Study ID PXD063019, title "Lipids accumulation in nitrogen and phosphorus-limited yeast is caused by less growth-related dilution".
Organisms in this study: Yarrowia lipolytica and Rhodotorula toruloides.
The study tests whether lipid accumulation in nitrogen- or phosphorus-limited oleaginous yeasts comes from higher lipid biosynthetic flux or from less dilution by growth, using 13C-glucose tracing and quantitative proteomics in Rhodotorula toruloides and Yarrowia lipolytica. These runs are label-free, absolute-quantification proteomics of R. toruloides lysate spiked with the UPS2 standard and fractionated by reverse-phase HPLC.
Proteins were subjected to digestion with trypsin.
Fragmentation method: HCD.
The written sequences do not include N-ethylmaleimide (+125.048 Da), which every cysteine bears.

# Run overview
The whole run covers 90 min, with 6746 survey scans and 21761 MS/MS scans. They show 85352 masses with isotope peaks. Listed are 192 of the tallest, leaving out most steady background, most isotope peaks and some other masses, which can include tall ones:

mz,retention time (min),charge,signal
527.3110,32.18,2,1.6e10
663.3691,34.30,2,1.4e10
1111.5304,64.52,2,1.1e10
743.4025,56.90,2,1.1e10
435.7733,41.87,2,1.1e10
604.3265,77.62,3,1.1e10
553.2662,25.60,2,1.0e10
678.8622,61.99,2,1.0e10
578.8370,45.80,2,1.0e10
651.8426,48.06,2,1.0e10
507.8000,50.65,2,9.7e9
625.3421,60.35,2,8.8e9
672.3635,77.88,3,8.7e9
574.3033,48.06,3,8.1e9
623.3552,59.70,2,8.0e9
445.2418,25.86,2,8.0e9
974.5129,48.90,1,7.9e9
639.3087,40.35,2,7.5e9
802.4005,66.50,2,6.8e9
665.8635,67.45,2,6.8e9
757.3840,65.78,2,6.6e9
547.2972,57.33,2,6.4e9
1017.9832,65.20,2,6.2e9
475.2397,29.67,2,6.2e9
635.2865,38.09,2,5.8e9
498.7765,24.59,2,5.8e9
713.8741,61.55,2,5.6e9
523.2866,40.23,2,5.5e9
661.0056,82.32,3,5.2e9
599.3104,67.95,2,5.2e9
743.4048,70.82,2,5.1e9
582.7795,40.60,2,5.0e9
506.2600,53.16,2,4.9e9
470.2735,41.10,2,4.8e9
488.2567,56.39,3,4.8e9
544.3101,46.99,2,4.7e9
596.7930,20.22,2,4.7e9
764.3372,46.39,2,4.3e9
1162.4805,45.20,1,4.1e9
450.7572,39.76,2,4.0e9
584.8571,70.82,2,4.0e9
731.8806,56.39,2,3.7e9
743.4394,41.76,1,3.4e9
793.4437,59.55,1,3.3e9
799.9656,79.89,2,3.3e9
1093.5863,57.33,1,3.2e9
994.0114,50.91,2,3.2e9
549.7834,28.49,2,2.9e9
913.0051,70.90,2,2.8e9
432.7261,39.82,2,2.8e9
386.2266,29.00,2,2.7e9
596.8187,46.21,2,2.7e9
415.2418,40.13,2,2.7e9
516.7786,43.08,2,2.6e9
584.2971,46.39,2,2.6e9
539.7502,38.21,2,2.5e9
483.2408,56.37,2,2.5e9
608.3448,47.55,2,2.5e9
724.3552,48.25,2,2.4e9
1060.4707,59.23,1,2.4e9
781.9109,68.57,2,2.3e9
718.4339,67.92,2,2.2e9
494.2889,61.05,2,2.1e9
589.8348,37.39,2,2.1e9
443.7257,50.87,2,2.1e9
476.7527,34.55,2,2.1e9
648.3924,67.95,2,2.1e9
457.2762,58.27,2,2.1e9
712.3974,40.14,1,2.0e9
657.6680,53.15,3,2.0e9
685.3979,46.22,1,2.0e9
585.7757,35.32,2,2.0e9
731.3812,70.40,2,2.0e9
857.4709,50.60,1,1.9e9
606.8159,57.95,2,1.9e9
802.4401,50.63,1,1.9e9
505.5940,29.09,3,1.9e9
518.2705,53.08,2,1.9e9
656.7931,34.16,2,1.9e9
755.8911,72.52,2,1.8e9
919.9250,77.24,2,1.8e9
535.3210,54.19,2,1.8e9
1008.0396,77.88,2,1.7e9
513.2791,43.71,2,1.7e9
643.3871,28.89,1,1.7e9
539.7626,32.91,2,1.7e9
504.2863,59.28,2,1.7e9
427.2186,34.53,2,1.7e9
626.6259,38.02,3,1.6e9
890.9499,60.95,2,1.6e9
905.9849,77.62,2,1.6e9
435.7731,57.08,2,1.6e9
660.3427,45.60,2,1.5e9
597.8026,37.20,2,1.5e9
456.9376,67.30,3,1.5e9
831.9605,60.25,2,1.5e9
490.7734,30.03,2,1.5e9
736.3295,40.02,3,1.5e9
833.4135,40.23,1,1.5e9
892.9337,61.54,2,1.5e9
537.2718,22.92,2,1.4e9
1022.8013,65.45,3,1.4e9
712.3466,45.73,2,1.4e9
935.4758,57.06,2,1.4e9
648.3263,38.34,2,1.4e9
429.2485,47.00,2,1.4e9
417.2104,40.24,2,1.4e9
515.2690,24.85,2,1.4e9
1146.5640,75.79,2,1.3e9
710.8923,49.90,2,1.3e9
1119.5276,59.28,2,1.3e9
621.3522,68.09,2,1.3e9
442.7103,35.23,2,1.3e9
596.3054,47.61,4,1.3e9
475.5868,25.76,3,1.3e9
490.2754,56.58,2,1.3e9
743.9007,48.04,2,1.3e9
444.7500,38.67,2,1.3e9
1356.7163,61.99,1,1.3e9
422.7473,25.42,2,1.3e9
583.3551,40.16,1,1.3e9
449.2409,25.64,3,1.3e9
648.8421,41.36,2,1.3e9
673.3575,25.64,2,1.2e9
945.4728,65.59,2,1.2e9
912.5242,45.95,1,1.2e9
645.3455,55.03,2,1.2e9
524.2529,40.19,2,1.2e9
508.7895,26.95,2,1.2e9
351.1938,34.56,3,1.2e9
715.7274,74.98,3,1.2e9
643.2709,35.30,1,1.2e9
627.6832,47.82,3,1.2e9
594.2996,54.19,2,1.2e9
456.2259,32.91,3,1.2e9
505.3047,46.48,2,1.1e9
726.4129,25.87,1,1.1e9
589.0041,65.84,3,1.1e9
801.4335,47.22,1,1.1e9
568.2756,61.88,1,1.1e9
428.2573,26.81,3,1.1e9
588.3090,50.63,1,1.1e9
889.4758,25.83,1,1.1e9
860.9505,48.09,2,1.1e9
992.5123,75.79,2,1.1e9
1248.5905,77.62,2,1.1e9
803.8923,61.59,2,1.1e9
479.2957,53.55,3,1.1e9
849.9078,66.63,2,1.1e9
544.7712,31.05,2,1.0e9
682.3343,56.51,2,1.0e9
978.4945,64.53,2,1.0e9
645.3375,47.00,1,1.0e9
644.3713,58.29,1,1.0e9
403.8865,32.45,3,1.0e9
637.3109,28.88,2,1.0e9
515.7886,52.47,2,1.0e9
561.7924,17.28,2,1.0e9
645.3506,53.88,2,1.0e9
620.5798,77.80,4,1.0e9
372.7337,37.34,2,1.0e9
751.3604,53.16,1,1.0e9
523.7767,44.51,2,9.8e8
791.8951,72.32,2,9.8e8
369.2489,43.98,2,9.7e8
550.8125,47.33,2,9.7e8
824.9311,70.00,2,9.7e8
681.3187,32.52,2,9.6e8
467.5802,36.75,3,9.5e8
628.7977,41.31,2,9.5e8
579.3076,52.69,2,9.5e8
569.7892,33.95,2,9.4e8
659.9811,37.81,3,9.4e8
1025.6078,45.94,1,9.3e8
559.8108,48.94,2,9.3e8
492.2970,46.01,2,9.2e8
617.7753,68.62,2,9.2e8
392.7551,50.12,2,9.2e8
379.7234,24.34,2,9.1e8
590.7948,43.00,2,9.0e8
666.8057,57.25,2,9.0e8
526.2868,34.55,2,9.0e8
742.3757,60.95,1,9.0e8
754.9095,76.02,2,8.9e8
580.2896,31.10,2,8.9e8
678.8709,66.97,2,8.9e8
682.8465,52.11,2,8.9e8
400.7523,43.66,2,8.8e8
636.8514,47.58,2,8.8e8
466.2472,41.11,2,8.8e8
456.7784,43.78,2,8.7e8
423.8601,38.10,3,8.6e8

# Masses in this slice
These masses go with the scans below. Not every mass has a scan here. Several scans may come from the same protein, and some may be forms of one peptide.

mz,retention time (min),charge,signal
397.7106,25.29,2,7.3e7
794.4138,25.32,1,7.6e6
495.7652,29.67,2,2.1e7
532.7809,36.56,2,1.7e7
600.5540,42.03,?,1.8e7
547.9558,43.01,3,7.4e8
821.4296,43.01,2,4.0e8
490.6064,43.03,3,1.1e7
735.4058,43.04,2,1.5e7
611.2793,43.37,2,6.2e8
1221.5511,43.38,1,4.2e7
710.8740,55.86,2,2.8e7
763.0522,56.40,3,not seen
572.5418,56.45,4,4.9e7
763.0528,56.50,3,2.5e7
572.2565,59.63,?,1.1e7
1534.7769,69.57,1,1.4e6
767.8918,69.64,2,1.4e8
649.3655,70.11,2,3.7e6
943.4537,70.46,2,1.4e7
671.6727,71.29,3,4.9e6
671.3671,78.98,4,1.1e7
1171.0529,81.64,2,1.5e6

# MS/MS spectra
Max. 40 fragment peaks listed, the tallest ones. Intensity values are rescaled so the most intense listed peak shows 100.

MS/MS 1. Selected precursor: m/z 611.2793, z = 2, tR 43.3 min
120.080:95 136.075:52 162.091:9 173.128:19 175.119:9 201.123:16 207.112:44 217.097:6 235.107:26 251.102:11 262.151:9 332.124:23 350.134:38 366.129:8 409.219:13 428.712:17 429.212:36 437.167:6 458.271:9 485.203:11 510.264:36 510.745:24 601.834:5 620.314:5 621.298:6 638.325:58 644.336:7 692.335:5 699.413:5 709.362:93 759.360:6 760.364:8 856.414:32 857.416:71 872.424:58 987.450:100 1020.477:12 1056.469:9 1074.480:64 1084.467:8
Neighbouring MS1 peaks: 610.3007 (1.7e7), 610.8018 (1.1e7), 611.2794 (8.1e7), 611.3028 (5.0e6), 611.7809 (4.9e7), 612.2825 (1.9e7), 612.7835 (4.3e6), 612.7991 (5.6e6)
Peptide candidates: {"FSDYAQTFSR": "high, 99%"}
Source protein: Fatty acid synthase subunit alpha (FGENESH: predicted gene_1.360, A0A0K3C4G6)
Matched peaks: {"175.119": "y1", "262.151": "y2", "409.219": "y3", "510.264": "y4", "638.325": "y5", "709.362": "y6", "872.424": "y7", "987.450": "y8", "1074.480": "y9", "235.107": "b2", "350.134": "b3", "620.314": "y5-H2O", "621.298": "y5-NH3", "692.335": "y6-NH3", "1056.469": "y9-H2O", "217.097": "b2-H2O", "332.124": "b3-H2O", "207.112": "a2", "366.129": "int SDY", "437.167": "int SDYA", "120.080": "Imm-F", "136.075": "Imm-Y"}
Likely interfering peptide: SLYPDADSPVR, 2+, precursor 610.30. Ions: b2 201.123, y4 458.271, y6 644.336, y7 759.360, y8 856.414

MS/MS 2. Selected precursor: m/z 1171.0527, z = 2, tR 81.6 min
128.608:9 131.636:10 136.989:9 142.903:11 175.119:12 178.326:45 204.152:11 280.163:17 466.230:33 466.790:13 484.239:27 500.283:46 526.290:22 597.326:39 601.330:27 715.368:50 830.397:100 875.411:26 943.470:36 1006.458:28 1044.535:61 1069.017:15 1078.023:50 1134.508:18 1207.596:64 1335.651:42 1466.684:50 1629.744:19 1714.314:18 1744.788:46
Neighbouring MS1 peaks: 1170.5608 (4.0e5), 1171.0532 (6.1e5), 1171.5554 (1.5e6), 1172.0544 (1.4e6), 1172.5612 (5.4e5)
Peptide candidates: {"ADPSLIDYMQYTIDNTPVER": "high, 99%"}
Source protein: Fatty acid synthase subunit alpha (FGENESH: predicted gene_1.360, A0A0K3C4G6)
Matched peaks: {"175.119": "y1", "500.283": "y4", "601.330": "y5", "715.368": "y6", "830.397": "y7", "943.470": "y8", "1044.535": "y9", "1207.596": "y10", "1335.651": "y11", "1466.684": "y12", "1629.744": "y13", "1744.788": "y14", "1078.023": "y18++", "484.239": "b5", "597.326": "b6", "875.411": "b8", "1006.458": "b9", "1134.508": "b10", "1069.017": "y18-H2O++", "466.230": "b5-H2O", "526.290": "int PSLID"}

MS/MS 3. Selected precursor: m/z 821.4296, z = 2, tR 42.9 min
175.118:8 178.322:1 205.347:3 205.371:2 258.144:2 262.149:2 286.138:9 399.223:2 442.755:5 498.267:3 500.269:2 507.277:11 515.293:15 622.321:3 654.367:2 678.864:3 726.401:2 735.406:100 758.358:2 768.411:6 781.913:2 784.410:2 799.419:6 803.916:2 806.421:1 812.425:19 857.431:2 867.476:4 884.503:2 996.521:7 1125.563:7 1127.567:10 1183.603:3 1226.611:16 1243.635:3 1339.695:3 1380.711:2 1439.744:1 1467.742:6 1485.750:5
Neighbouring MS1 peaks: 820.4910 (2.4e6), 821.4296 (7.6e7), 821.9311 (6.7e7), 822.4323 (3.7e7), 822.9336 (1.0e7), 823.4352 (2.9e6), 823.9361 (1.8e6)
Peptide candidates: {"GDIITEEVNRPGVSR": "high, 99%"}
Source protein: Fatty acid synthase subunit alpha (FGENESH: predicted gene_1.360, A0A0K3C4G6)
Matched peaks: {"175.118": "y1", "262.149": "y2", "515.293": "y5", "884.503": "y8", "442.755": "y8++", "507.277": "y9++", "1243.635": "y11", "622.321": "y11++", "678.864": "y12++", "735.406": "y13++", "286.138": "b3", "399.223": "b4", "500.269": "b5", "758.358": "b7", "857.431": "b8", "1127.567": "b10", "1380.711": "b13", "1467.742": "b14", "498.267": "y5-NH3", "654.367": "y6-NH3", "768.411": "y7-NH3", "867.476": "y8-NH3", "996.521": "y9-NH3", "1125.563": "y10-NH3", "1226.611": "y11-NH3", "1339.695": "y12-NH3", "726.401": "y13-H2O++", "784.410": "y14-NH3++", "258.144": "a3", "1439.744": "a14", "812.425": "precursor-H2O++"}

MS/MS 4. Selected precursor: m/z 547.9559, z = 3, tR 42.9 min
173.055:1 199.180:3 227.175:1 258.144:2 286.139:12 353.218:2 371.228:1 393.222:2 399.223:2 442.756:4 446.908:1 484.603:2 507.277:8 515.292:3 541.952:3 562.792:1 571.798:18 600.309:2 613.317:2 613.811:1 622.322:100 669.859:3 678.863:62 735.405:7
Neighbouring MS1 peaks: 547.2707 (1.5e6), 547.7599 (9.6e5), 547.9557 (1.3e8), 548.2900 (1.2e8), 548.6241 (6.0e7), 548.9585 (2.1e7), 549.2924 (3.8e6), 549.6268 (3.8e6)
The same neutral mass as scan 3, in a different charge state and at about the same time. The peaks in common include that scan's b3, b4, y5, y8++, y9++, y11++, y12++ and y13++.
Peptide candidates: {"GDIITEEVNRPGVSR": "high, 99%"}
Source protein: Fatty acid synthase subunit alpha (FGENESH: predicted gene_1.360, A0A0K3C4G6)
Matched peaks: {"515.292": "y5", "393.222": "y7++", "442.756": "y8++", "507.277": "y9++", "571.798": "y10++", "622.322": "y11++", "678.863": "y12++", "735.405": "y13++", "173.055": "b2", "286.139": "b3", "399.223": "b4", "562.792": "y10-H2O++", "613.317": "y11-H2O++", "613.811": "y11-NH3++", "669.859": "y12-H2O++", "258.144": "a3", "371.228": "a4", "541.952": "precursor-H2O+++", "199.180": "int II-CO", "227.175": "int II"}

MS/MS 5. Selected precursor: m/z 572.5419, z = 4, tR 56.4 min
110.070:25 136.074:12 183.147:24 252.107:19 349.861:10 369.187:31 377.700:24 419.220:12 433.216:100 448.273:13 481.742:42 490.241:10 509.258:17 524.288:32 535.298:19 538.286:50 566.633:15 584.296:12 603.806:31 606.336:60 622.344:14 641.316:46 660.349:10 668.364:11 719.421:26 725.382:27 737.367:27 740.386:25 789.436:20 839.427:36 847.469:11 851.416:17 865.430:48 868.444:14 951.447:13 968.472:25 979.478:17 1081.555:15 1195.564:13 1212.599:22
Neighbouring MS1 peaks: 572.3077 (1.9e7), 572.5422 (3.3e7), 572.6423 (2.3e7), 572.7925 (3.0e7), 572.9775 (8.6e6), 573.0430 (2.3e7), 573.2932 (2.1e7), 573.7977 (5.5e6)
Peptide candidates: {"RHGSALDQPIMLENGGYSLTK": "high, 99%"}
Source protein: Fatty acid synthase subunit alpha (FGENESH: predicted gene_1.360, A0A0K3C4G6)
Matched peaks: {"448.273": "y4", "668.364": "y6", "725.382": "y7", "839.427": "y8", "968.472": "y9", "1081.555": "y10", "1212.599": "y11", "509.258": "b5", "622.344": "b6", "737.367": "b7", "369.187": "b7++", "865.430": "b8", "433.216": "b8++", "481.742": "b9++", "538.286": "b10++", "603.806": "b11++", "660.349": "b12++", "951.447": "y9-NH3", "1195.564": "y11-NH3", "110.070": "Imm-H", "136.074": "Imm-Y"}

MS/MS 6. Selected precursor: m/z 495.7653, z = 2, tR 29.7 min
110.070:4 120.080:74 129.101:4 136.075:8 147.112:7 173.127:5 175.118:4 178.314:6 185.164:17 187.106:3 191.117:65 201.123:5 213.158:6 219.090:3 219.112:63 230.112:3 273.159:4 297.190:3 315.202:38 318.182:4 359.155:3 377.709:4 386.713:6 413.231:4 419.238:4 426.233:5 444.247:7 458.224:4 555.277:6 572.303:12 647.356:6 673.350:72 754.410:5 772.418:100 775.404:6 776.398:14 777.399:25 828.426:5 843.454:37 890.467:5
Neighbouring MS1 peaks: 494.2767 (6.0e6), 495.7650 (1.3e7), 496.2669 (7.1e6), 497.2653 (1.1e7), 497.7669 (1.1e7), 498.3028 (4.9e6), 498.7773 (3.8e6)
Peptide candidates: {"FAVTQEPAK": "high, 99%"}
Source protein: Fatty acid synthase subunit alpha (FGENESH: predicted gene_1.360, A0A0K3C4G6)
Matched peaks: {"147.112": "y1", "315.202": "y3", "444.247": "y4", "572.303": "y5", "673.350": "y6", "772.418": "y7", "386.713": "y7++", "843.454": "y8", "219.112": "b2", "318.182": "b3", "129.101": "y1-H2O", "201.123": "y2-NH3", "297.190": "y3-H2O", "426.233": "y4-H2O", "555.277": "y5-NH3", "754.410": "y7-H2O", "377.709": "y7-H2O++", "413.231": "y8-H2O++", "191.117": "a2", "230.112": "int TQ", "359.155": "int TQE", "458.224": "int VTQE", "120.080": "Imm-F"}

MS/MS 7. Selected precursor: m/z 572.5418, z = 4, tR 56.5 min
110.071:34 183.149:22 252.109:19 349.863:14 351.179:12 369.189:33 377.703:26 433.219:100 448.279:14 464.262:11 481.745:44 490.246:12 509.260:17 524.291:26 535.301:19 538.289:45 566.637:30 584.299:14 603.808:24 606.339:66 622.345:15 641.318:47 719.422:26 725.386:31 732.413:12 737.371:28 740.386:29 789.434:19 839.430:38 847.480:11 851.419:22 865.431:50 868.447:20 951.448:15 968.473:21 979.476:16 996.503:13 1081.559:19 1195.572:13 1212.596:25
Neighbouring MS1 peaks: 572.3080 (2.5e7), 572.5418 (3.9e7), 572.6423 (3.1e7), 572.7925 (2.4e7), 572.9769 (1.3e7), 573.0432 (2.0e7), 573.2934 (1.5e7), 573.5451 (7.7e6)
The same precursor as scan 5 and at about the same time. The peaks in common include scan 5's b10++, b11++, y4, y7, y8, y9, y10 and y11.
Peptide candidates: {"RHGSALDQPIMLENGGYSLTK": "high, 99%"}
Source protein: Fatty acid synthase subunit alpha (FGENESH: predicted gene_1.360, A0A0K3C4G6)
Matched peaks: {"448.279": "y4", "725.386": "y7", "839.430": "y8", "968.473": "y9", "1081.559": "y10", "1212.596": "y11", "509.260": "b5", "622.345": "b6", "737.371": "b7", "369.189": "b7++", "865.431": "b8", "433.219": "b8++", "481.745": "b9++", "538.289": "b10++", "603.808": "b11++", "951.448": "y9-NH3", "1195.572": "y11-NH3", "110.071": "Imm-H"}

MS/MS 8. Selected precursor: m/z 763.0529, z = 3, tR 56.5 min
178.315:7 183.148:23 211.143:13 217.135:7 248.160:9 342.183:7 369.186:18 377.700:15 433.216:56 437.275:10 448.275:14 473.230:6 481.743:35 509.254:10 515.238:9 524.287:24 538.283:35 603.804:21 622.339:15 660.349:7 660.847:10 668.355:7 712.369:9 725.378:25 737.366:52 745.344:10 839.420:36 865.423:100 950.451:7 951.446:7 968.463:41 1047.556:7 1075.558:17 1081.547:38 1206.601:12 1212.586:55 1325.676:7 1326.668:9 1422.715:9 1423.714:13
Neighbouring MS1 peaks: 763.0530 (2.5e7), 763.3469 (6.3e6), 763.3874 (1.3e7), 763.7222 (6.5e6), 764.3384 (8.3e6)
Same neutral mass as scan 7, in a different charge state and at about the same time. Shared peaks include scan 7's b10++, b11++, y4, y7, y8, y9, y10 and y11.
Peptide candidates: {"RHGSALDQPIMLENGGYSLTK": "high, 99%"}
Source protein: Fatty acid synthase subunit alpha (FGENESH: predicted gene_1.360, A0A0K3C4G6)
Matched peaks: {"248.160": "y2", "448.275": "y4", "668.355": "y6", "725.378": "y7", "839.420": "y8", "968.463": "y9", "1081.547": "y10", "1212.586": "y11", "1325.676": "y12", "1422.715": "y13", "509.254": "b5", "622.339": "b6", "737.366": "b7", "369.186": "b7++", "865.423": "b8", "433.216": "b8++", "481.743": "b9++", "1075.558": "b10", "538.283": "b10++", "1206.601": "b11", "603.804": "b11++", "660.349": "b12++", "950.451": "y9-H2O", "951.446": "y9-NH3", "473.230": "b9-NH3++", "183.148": "int PI-CO", "211.143": "int PI", "342.183": "int PIM", "660.847": "b12++ M+1", "1423.714": "y13 M+1"}

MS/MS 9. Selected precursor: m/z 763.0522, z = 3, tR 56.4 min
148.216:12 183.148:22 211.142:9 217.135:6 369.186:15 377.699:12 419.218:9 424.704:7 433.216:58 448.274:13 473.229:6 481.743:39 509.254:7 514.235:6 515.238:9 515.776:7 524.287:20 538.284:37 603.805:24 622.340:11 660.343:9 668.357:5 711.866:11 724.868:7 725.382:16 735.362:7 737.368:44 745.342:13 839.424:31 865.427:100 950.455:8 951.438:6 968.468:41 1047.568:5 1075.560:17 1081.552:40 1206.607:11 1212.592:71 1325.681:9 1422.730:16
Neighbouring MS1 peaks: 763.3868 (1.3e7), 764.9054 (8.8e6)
Same precursor as scan 8 and at about the same time. Recurring here: scan 8's y6, y7, y8, y9, y10, y11, y12 and y13.
Peptide candidates: {"RHGSALDQPIMLENGGYSLTK": "high, 99%"}
Source protein: Fatty acid synthase subunit alpha (FGENESH: predicted gene_1.360, A0A0K3C4G6)
Matched peaks: {"448.274": "y4", "668.357": "y6", "725.382": "y7", "839.424": "y8", "968.468": "y9", "1081.552": "y10", "1212.592": "y11", "1325.681": "y12", "1422.730": "y13", "711.866": "y13++", "509.254": "b5", "622.340": "b6", "737.368": "b7", "369.186": "b7++", "865.427": "b8", "433.216": "b8++", "481.743": "b9++", "1075.560": "b10", "538.284": "b10++", "1206.607": "b11", "603.805": "b11++", "660.343": "b12++", "724.868": "b13++", "950.455": "y9-H2O", "951.438": "y9-NH3", "424.704": "b8-NH3++", "473.229": "b9-NH3++", "1047.568": "a10", "183.148": "int PI-CO", "211.142": "int PI"}

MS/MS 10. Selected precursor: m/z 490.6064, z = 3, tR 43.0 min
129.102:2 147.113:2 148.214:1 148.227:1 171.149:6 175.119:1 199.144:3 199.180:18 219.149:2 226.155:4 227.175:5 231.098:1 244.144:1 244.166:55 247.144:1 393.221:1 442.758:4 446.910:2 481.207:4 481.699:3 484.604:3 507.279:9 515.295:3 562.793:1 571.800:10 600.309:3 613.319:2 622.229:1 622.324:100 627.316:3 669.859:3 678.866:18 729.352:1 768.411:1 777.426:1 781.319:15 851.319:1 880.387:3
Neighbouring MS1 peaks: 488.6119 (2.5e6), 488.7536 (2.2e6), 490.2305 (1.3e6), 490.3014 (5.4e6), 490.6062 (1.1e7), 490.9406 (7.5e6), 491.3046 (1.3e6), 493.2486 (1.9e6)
Against scan 3, the neutral mass is about 172.05 Da lighter. The two peak together, so the shorter may have broken off the longer in the ion source. Shared peaks include scan 3's y1, y5, y8++, y9++, y11++ and y12++. Moved by the same mass: scan 3's b4 to 227.175 (b2 here).
Peptide candidates: {"IITEEVNRPGVSR": "high, 99%"}
Source protein: Fatty acid synthase subunit alpha (FGENESH: predicted gene_1.360, A0A0K3C4G6)
Matched peaks: {"175.119": "y1", "515.295": "y5", "393.221": "y7++", "442.758": "y8++", "507.279": "y9++", "571.800": "y10++", "622.324": "y11++", "678.866": "y12++", "227.175": "b2", "244.144": "y2-H2O", "768.411": "y7-NH3", "562.793": "y10-H2O++", "613.319": "y11-H2O++", "669.859": "y12-H2O++", "199.180": "a2", "484.604": "precursor-H2O+++", "231.098": "int TE"}

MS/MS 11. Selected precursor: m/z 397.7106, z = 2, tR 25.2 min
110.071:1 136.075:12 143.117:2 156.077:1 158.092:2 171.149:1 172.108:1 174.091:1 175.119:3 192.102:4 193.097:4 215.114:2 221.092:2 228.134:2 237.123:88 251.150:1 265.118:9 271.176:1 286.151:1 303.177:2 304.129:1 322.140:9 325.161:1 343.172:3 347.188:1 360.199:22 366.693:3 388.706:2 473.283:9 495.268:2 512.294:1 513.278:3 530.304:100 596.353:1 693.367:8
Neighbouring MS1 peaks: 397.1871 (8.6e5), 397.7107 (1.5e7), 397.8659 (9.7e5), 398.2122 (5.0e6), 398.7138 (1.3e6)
Peptide candidates: {"TYGLGAGR": "high, 99%"}
Source protein: Fatty acid synthase subunit alpha (FGENESH: predicted gene_1.360, A0A0K3C4G6)
Matched peaks: {"175.119": "y1", "303.177": "y3", "360.199": "y4", "473.283": "y5", "530.304": "y6", "693.367": "y7", "347.188": "y7++", "265.118": "b2", "322.140": "b3", "158.092": "y1-NH3", "215.114": "y2-NH3", "286.151": "y3-NH3", "343.172": "y4-NH3", "513.278": "y6-NH3", "304.129": "b3-H2O", "237.123": "a2", "388.706": "precursor-H2O++", "193.097": "int YG-CO", "221.092": "int YG", "228.134": "int GLG", "136.075": "Imm-Y"}

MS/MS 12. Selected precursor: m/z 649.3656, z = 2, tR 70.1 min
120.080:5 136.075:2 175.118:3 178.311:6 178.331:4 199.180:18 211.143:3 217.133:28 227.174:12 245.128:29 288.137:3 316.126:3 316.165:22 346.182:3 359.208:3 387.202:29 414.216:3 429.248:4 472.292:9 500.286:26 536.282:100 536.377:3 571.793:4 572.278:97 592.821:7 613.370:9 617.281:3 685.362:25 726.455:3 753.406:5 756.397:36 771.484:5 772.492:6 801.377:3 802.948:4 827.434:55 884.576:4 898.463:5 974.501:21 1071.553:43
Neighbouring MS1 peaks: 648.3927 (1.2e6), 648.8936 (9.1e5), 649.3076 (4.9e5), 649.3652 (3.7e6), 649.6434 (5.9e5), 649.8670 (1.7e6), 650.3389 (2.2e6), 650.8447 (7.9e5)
Peptide candidates: {"ILPFAALPENGR": "high, 99%"}
Source protein: Fatty acid synthase subunit alpha (FGENESH: predicted gene_1.360, A0A0K3C4G6)
Matched peaks: {"175.118": "y1", "346.182": "y3", "572.278": "y5", "685.362": "y6", "756.397": "y7", "827.434": "y8", "414.216": "y8++", "974.501": "y9", "1071.553": "y10", "536.282": "y10++", "592.821": "y11++", "227.174": "b2", "613.370": "b6", "726.455": "b7", "199.180": "a2", "211.143": "int LP", "217.133": "int PF-CO", "245.128": "int PF", "316.165": "int PFA", "387.202": "int PFAA", "429.248": "int LPFA", "500.286": "int PFAAL", "120.080": "Imm-F"}

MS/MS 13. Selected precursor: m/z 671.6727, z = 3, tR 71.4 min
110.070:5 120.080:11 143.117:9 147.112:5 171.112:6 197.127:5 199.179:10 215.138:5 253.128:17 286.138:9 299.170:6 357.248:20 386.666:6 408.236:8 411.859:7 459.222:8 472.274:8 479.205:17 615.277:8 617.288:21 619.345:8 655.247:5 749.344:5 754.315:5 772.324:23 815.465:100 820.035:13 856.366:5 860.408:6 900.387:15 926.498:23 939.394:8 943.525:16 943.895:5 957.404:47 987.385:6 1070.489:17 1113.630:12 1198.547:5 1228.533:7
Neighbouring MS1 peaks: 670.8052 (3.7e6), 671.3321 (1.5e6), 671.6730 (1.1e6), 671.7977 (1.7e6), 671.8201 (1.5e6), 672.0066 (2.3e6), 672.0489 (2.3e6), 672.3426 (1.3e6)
Peptide candidates: {"EHGDAYVQGIQPVFDPLK": "high, 99%"}
Source protein: Fatty acid synthase subunit alpha (FGENESH: predicted gene_1.360, A0A0K3C4G6)
Matched peaks: {"147.112": "y1", "357.248": "y3", "472.274": "y4", "619.345": "y5", "815.465": "y7", "408.236": "y7++", "943.525": "y8", "1113.630": "y10", "772.324": "b7", "386.666": "b7++", "900.387": "b8", "957.404": "b9", "479.205": "b9++", "1070.489": "b10", "1198.547": "b11", "926.498": "y8-NH3", "655.247": "b6-H2O", "754.315": "b7-H2O", "939.394": "b9-H2O", "143.117": "int GI-CO", "171.112": "int GI", "197.127": "int PV", "299.170": "int QGI", "459.222": "int PVFD", "110.070": "Imm-H", "120.080": "Imm-F"}

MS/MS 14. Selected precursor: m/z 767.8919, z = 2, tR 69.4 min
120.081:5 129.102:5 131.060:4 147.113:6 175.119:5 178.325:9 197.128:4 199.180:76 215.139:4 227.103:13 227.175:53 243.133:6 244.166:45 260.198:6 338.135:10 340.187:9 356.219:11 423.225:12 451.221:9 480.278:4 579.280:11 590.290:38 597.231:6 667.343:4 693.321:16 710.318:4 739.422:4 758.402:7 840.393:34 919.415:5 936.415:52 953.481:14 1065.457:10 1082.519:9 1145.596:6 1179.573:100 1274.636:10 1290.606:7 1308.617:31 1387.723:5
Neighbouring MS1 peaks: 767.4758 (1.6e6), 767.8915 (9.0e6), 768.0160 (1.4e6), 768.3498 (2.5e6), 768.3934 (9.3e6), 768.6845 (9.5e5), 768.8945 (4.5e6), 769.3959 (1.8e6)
Peptide candidates: {"LIEPEIFNGYDPK": "high, 99%"}
Source protein: Fatty acid synthase subunit alpha (FGENESH: predicted gene_1.360, A0A0K3C4G6)
Matched peaks: {"147.113": "y1", "244.166": "y2", "579.280": "y5", "693.321": "y6", "840.393": "y7", "953.481": "y8", "1082.519": "y9", "1179.573": "y10", "590.290": "y10++", "1308.617": "y11", "227.175": "b2", "356.219": "b3", "129.102": "y1-H2O", "1290.606": "y11-H2O", "199.180": "a2", "215.139": "int IE-CO", "227.103": "int EP", "243.133": "int IE", "340.187": "int IEP", "120.081": "Imm-F"}

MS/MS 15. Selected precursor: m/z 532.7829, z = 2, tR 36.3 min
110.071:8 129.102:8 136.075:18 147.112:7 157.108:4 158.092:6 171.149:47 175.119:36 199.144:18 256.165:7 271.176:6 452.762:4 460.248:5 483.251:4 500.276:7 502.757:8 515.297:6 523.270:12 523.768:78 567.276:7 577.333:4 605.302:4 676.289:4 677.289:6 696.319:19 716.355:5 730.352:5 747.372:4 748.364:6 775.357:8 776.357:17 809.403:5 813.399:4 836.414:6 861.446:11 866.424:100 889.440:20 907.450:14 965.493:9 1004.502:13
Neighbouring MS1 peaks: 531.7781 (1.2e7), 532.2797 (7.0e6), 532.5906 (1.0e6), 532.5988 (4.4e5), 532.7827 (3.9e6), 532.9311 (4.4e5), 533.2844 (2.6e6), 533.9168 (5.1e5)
Peptide candidates: {"VVGIEGEAYK": "high, 99%"}
Source protein: Fatty acid synthase subunit alpha (FGENESH: predicted gene_1.360, A0A0K3C4G6)
Matched peaks: {"147.112": "y1", "567.276": "y5", "696.319": "y6", "809.403": "y7", "866.424": "y8", "965.493": "y9", "483.251": "y9++", "199.144": "b2", "256.165": "b3", "129.102": "y1-H2O", "171.149": "a2", "136.075": "Imm-Y"}

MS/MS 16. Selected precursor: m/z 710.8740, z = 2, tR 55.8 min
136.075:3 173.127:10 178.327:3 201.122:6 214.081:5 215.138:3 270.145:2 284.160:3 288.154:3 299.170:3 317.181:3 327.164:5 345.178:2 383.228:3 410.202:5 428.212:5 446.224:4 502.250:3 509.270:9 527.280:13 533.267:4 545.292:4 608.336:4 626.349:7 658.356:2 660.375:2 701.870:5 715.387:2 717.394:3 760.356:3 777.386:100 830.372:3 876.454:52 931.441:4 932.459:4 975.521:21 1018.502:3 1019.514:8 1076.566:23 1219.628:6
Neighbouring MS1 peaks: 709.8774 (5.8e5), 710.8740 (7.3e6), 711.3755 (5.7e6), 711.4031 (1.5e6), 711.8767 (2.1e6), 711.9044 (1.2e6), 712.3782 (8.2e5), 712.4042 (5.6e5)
Peptide candidates: {"GSSLTVVPFNQGSK": "fairly high, 90%"}
Source protein: Fatty acid synthase subunit alpha (FGENESH: predicted gene_1.360, A0A0K3C4G6)
Matched peaks: {"533.267": "y5", "777.386": "y7", "876.454": "y8", "975.521": "y9", "1076.566": "y10", "345.178": "b4", "446.224": "b5", "545.292": "b6", "760.356": "y7-NH3", "214.081": "b3-H2O", "327.164": "b4-H2O", "428.212": "b5-H2O", "527.280": "b6-H2O", "626.349": "b7-H2O", "317.181": "a4", "701.870": "precursor-H2O++", "173.127": "int SL-CO", "201.122": "int SL", "215.138": "int LT", "270.145": "int SSL-H2O", "288.154": "int SSL"}

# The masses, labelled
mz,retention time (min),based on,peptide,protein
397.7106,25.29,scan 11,TYGLGAGR,Fatty acid synthase subunit alpha (A0A0K3C4G6)
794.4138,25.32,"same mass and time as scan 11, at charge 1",TYGLGAGR,Fatty acid synthase subunit alpha (A0A0K3C4G6)
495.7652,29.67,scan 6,FAVTQEPAK,Fatty acid synthase subunit alpha (A0A0K3C4G6)
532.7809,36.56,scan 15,VVGIEGEAYK,Fatty acid synthase subunit alpha (A0A0K3C4G6)
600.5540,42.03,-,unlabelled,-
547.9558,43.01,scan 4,GDIITEEVNRPGVSR,Fatty acid synthase subunit alpha (A0A0K3C4G6)
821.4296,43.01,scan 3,GDIITEEVNRPGVSR,Fatty acid synthase subunit alpha (A0A0K3C4G6)
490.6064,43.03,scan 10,IITEEVNRPGVSR,Fatty acid synthase subunit alpha (A0A0K3C4G6)
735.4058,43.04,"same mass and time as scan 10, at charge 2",IITEEVNRPGVSR,Fatty acid synthase subunit alpha (A0A0K3C4G6)
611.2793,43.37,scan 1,FSDYAQTFSR,Fatty acid synthase subunit alpha (A0A0K3C4G6)
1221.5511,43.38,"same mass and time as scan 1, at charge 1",FSDYAQTFSR,Fatty acid synthase subunit alpha (A0A0K3C4G6)
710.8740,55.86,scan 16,GSSLTVVPFNQGSK,Fatty acid synthase subunit alpha (A0A0K3C4G6)
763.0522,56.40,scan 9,RHGSALDQPIMLENGGYSLTK,Fatty acid synthase subunit alpha (A0A0K3C4G6)
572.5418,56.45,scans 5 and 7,RHGSALDQPIMLENGGYSLTK,Fatty acid synthase subunit alpha (A0A0K3C4G6)
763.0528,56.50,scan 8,RHGSALDQPIMLENGGYSLTK,Fatty acid synthase subunit alpha (A0A0K3C4G6)
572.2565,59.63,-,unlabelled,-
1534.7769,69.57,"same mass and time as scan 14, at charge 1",LIEPEIFNGYDPK,Fatty acid synthase subunit alpha (A0A0K3C4G6)
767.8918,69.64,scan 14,LIEPEIFNGYDPK,Fatty acid synthase subunit alpha (A0A0K3C4G6)
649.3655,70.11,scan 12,ILPFAALPENGR,Fatty acid synthase subunit alpha (A0A0K3C4G6)
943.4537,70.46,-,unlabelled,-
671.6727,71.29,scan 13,EHGDAYVQGIQPVFDPLK,Fatty acid synthase subunit alpha (A0A0K3C4G6)
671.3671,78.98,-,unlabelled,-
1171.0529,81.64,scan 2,ADPSLIDYMQYTIDNTPVER,Fatty acid synthase subunit alpha (A0A0K3C4G6)

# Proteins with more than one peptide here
- Scans 1, 2, 3, 4, 5, 6, 7, 8, 9, 10, 11, 12, 13, 14, 15 and 16: 12 peptides of Fatty acid synthase subunit alpha (FGENESH: predicted gene_1.360, A0A0K3C4G6). These scans cover residues 110-119, 237-246, 348-368, 1135-1142, 1149-1157, 1451-1468, 1513-1532, 1577-1591, 1784-1797, 1821-1832 and 2157-2169 of its 2928 residues.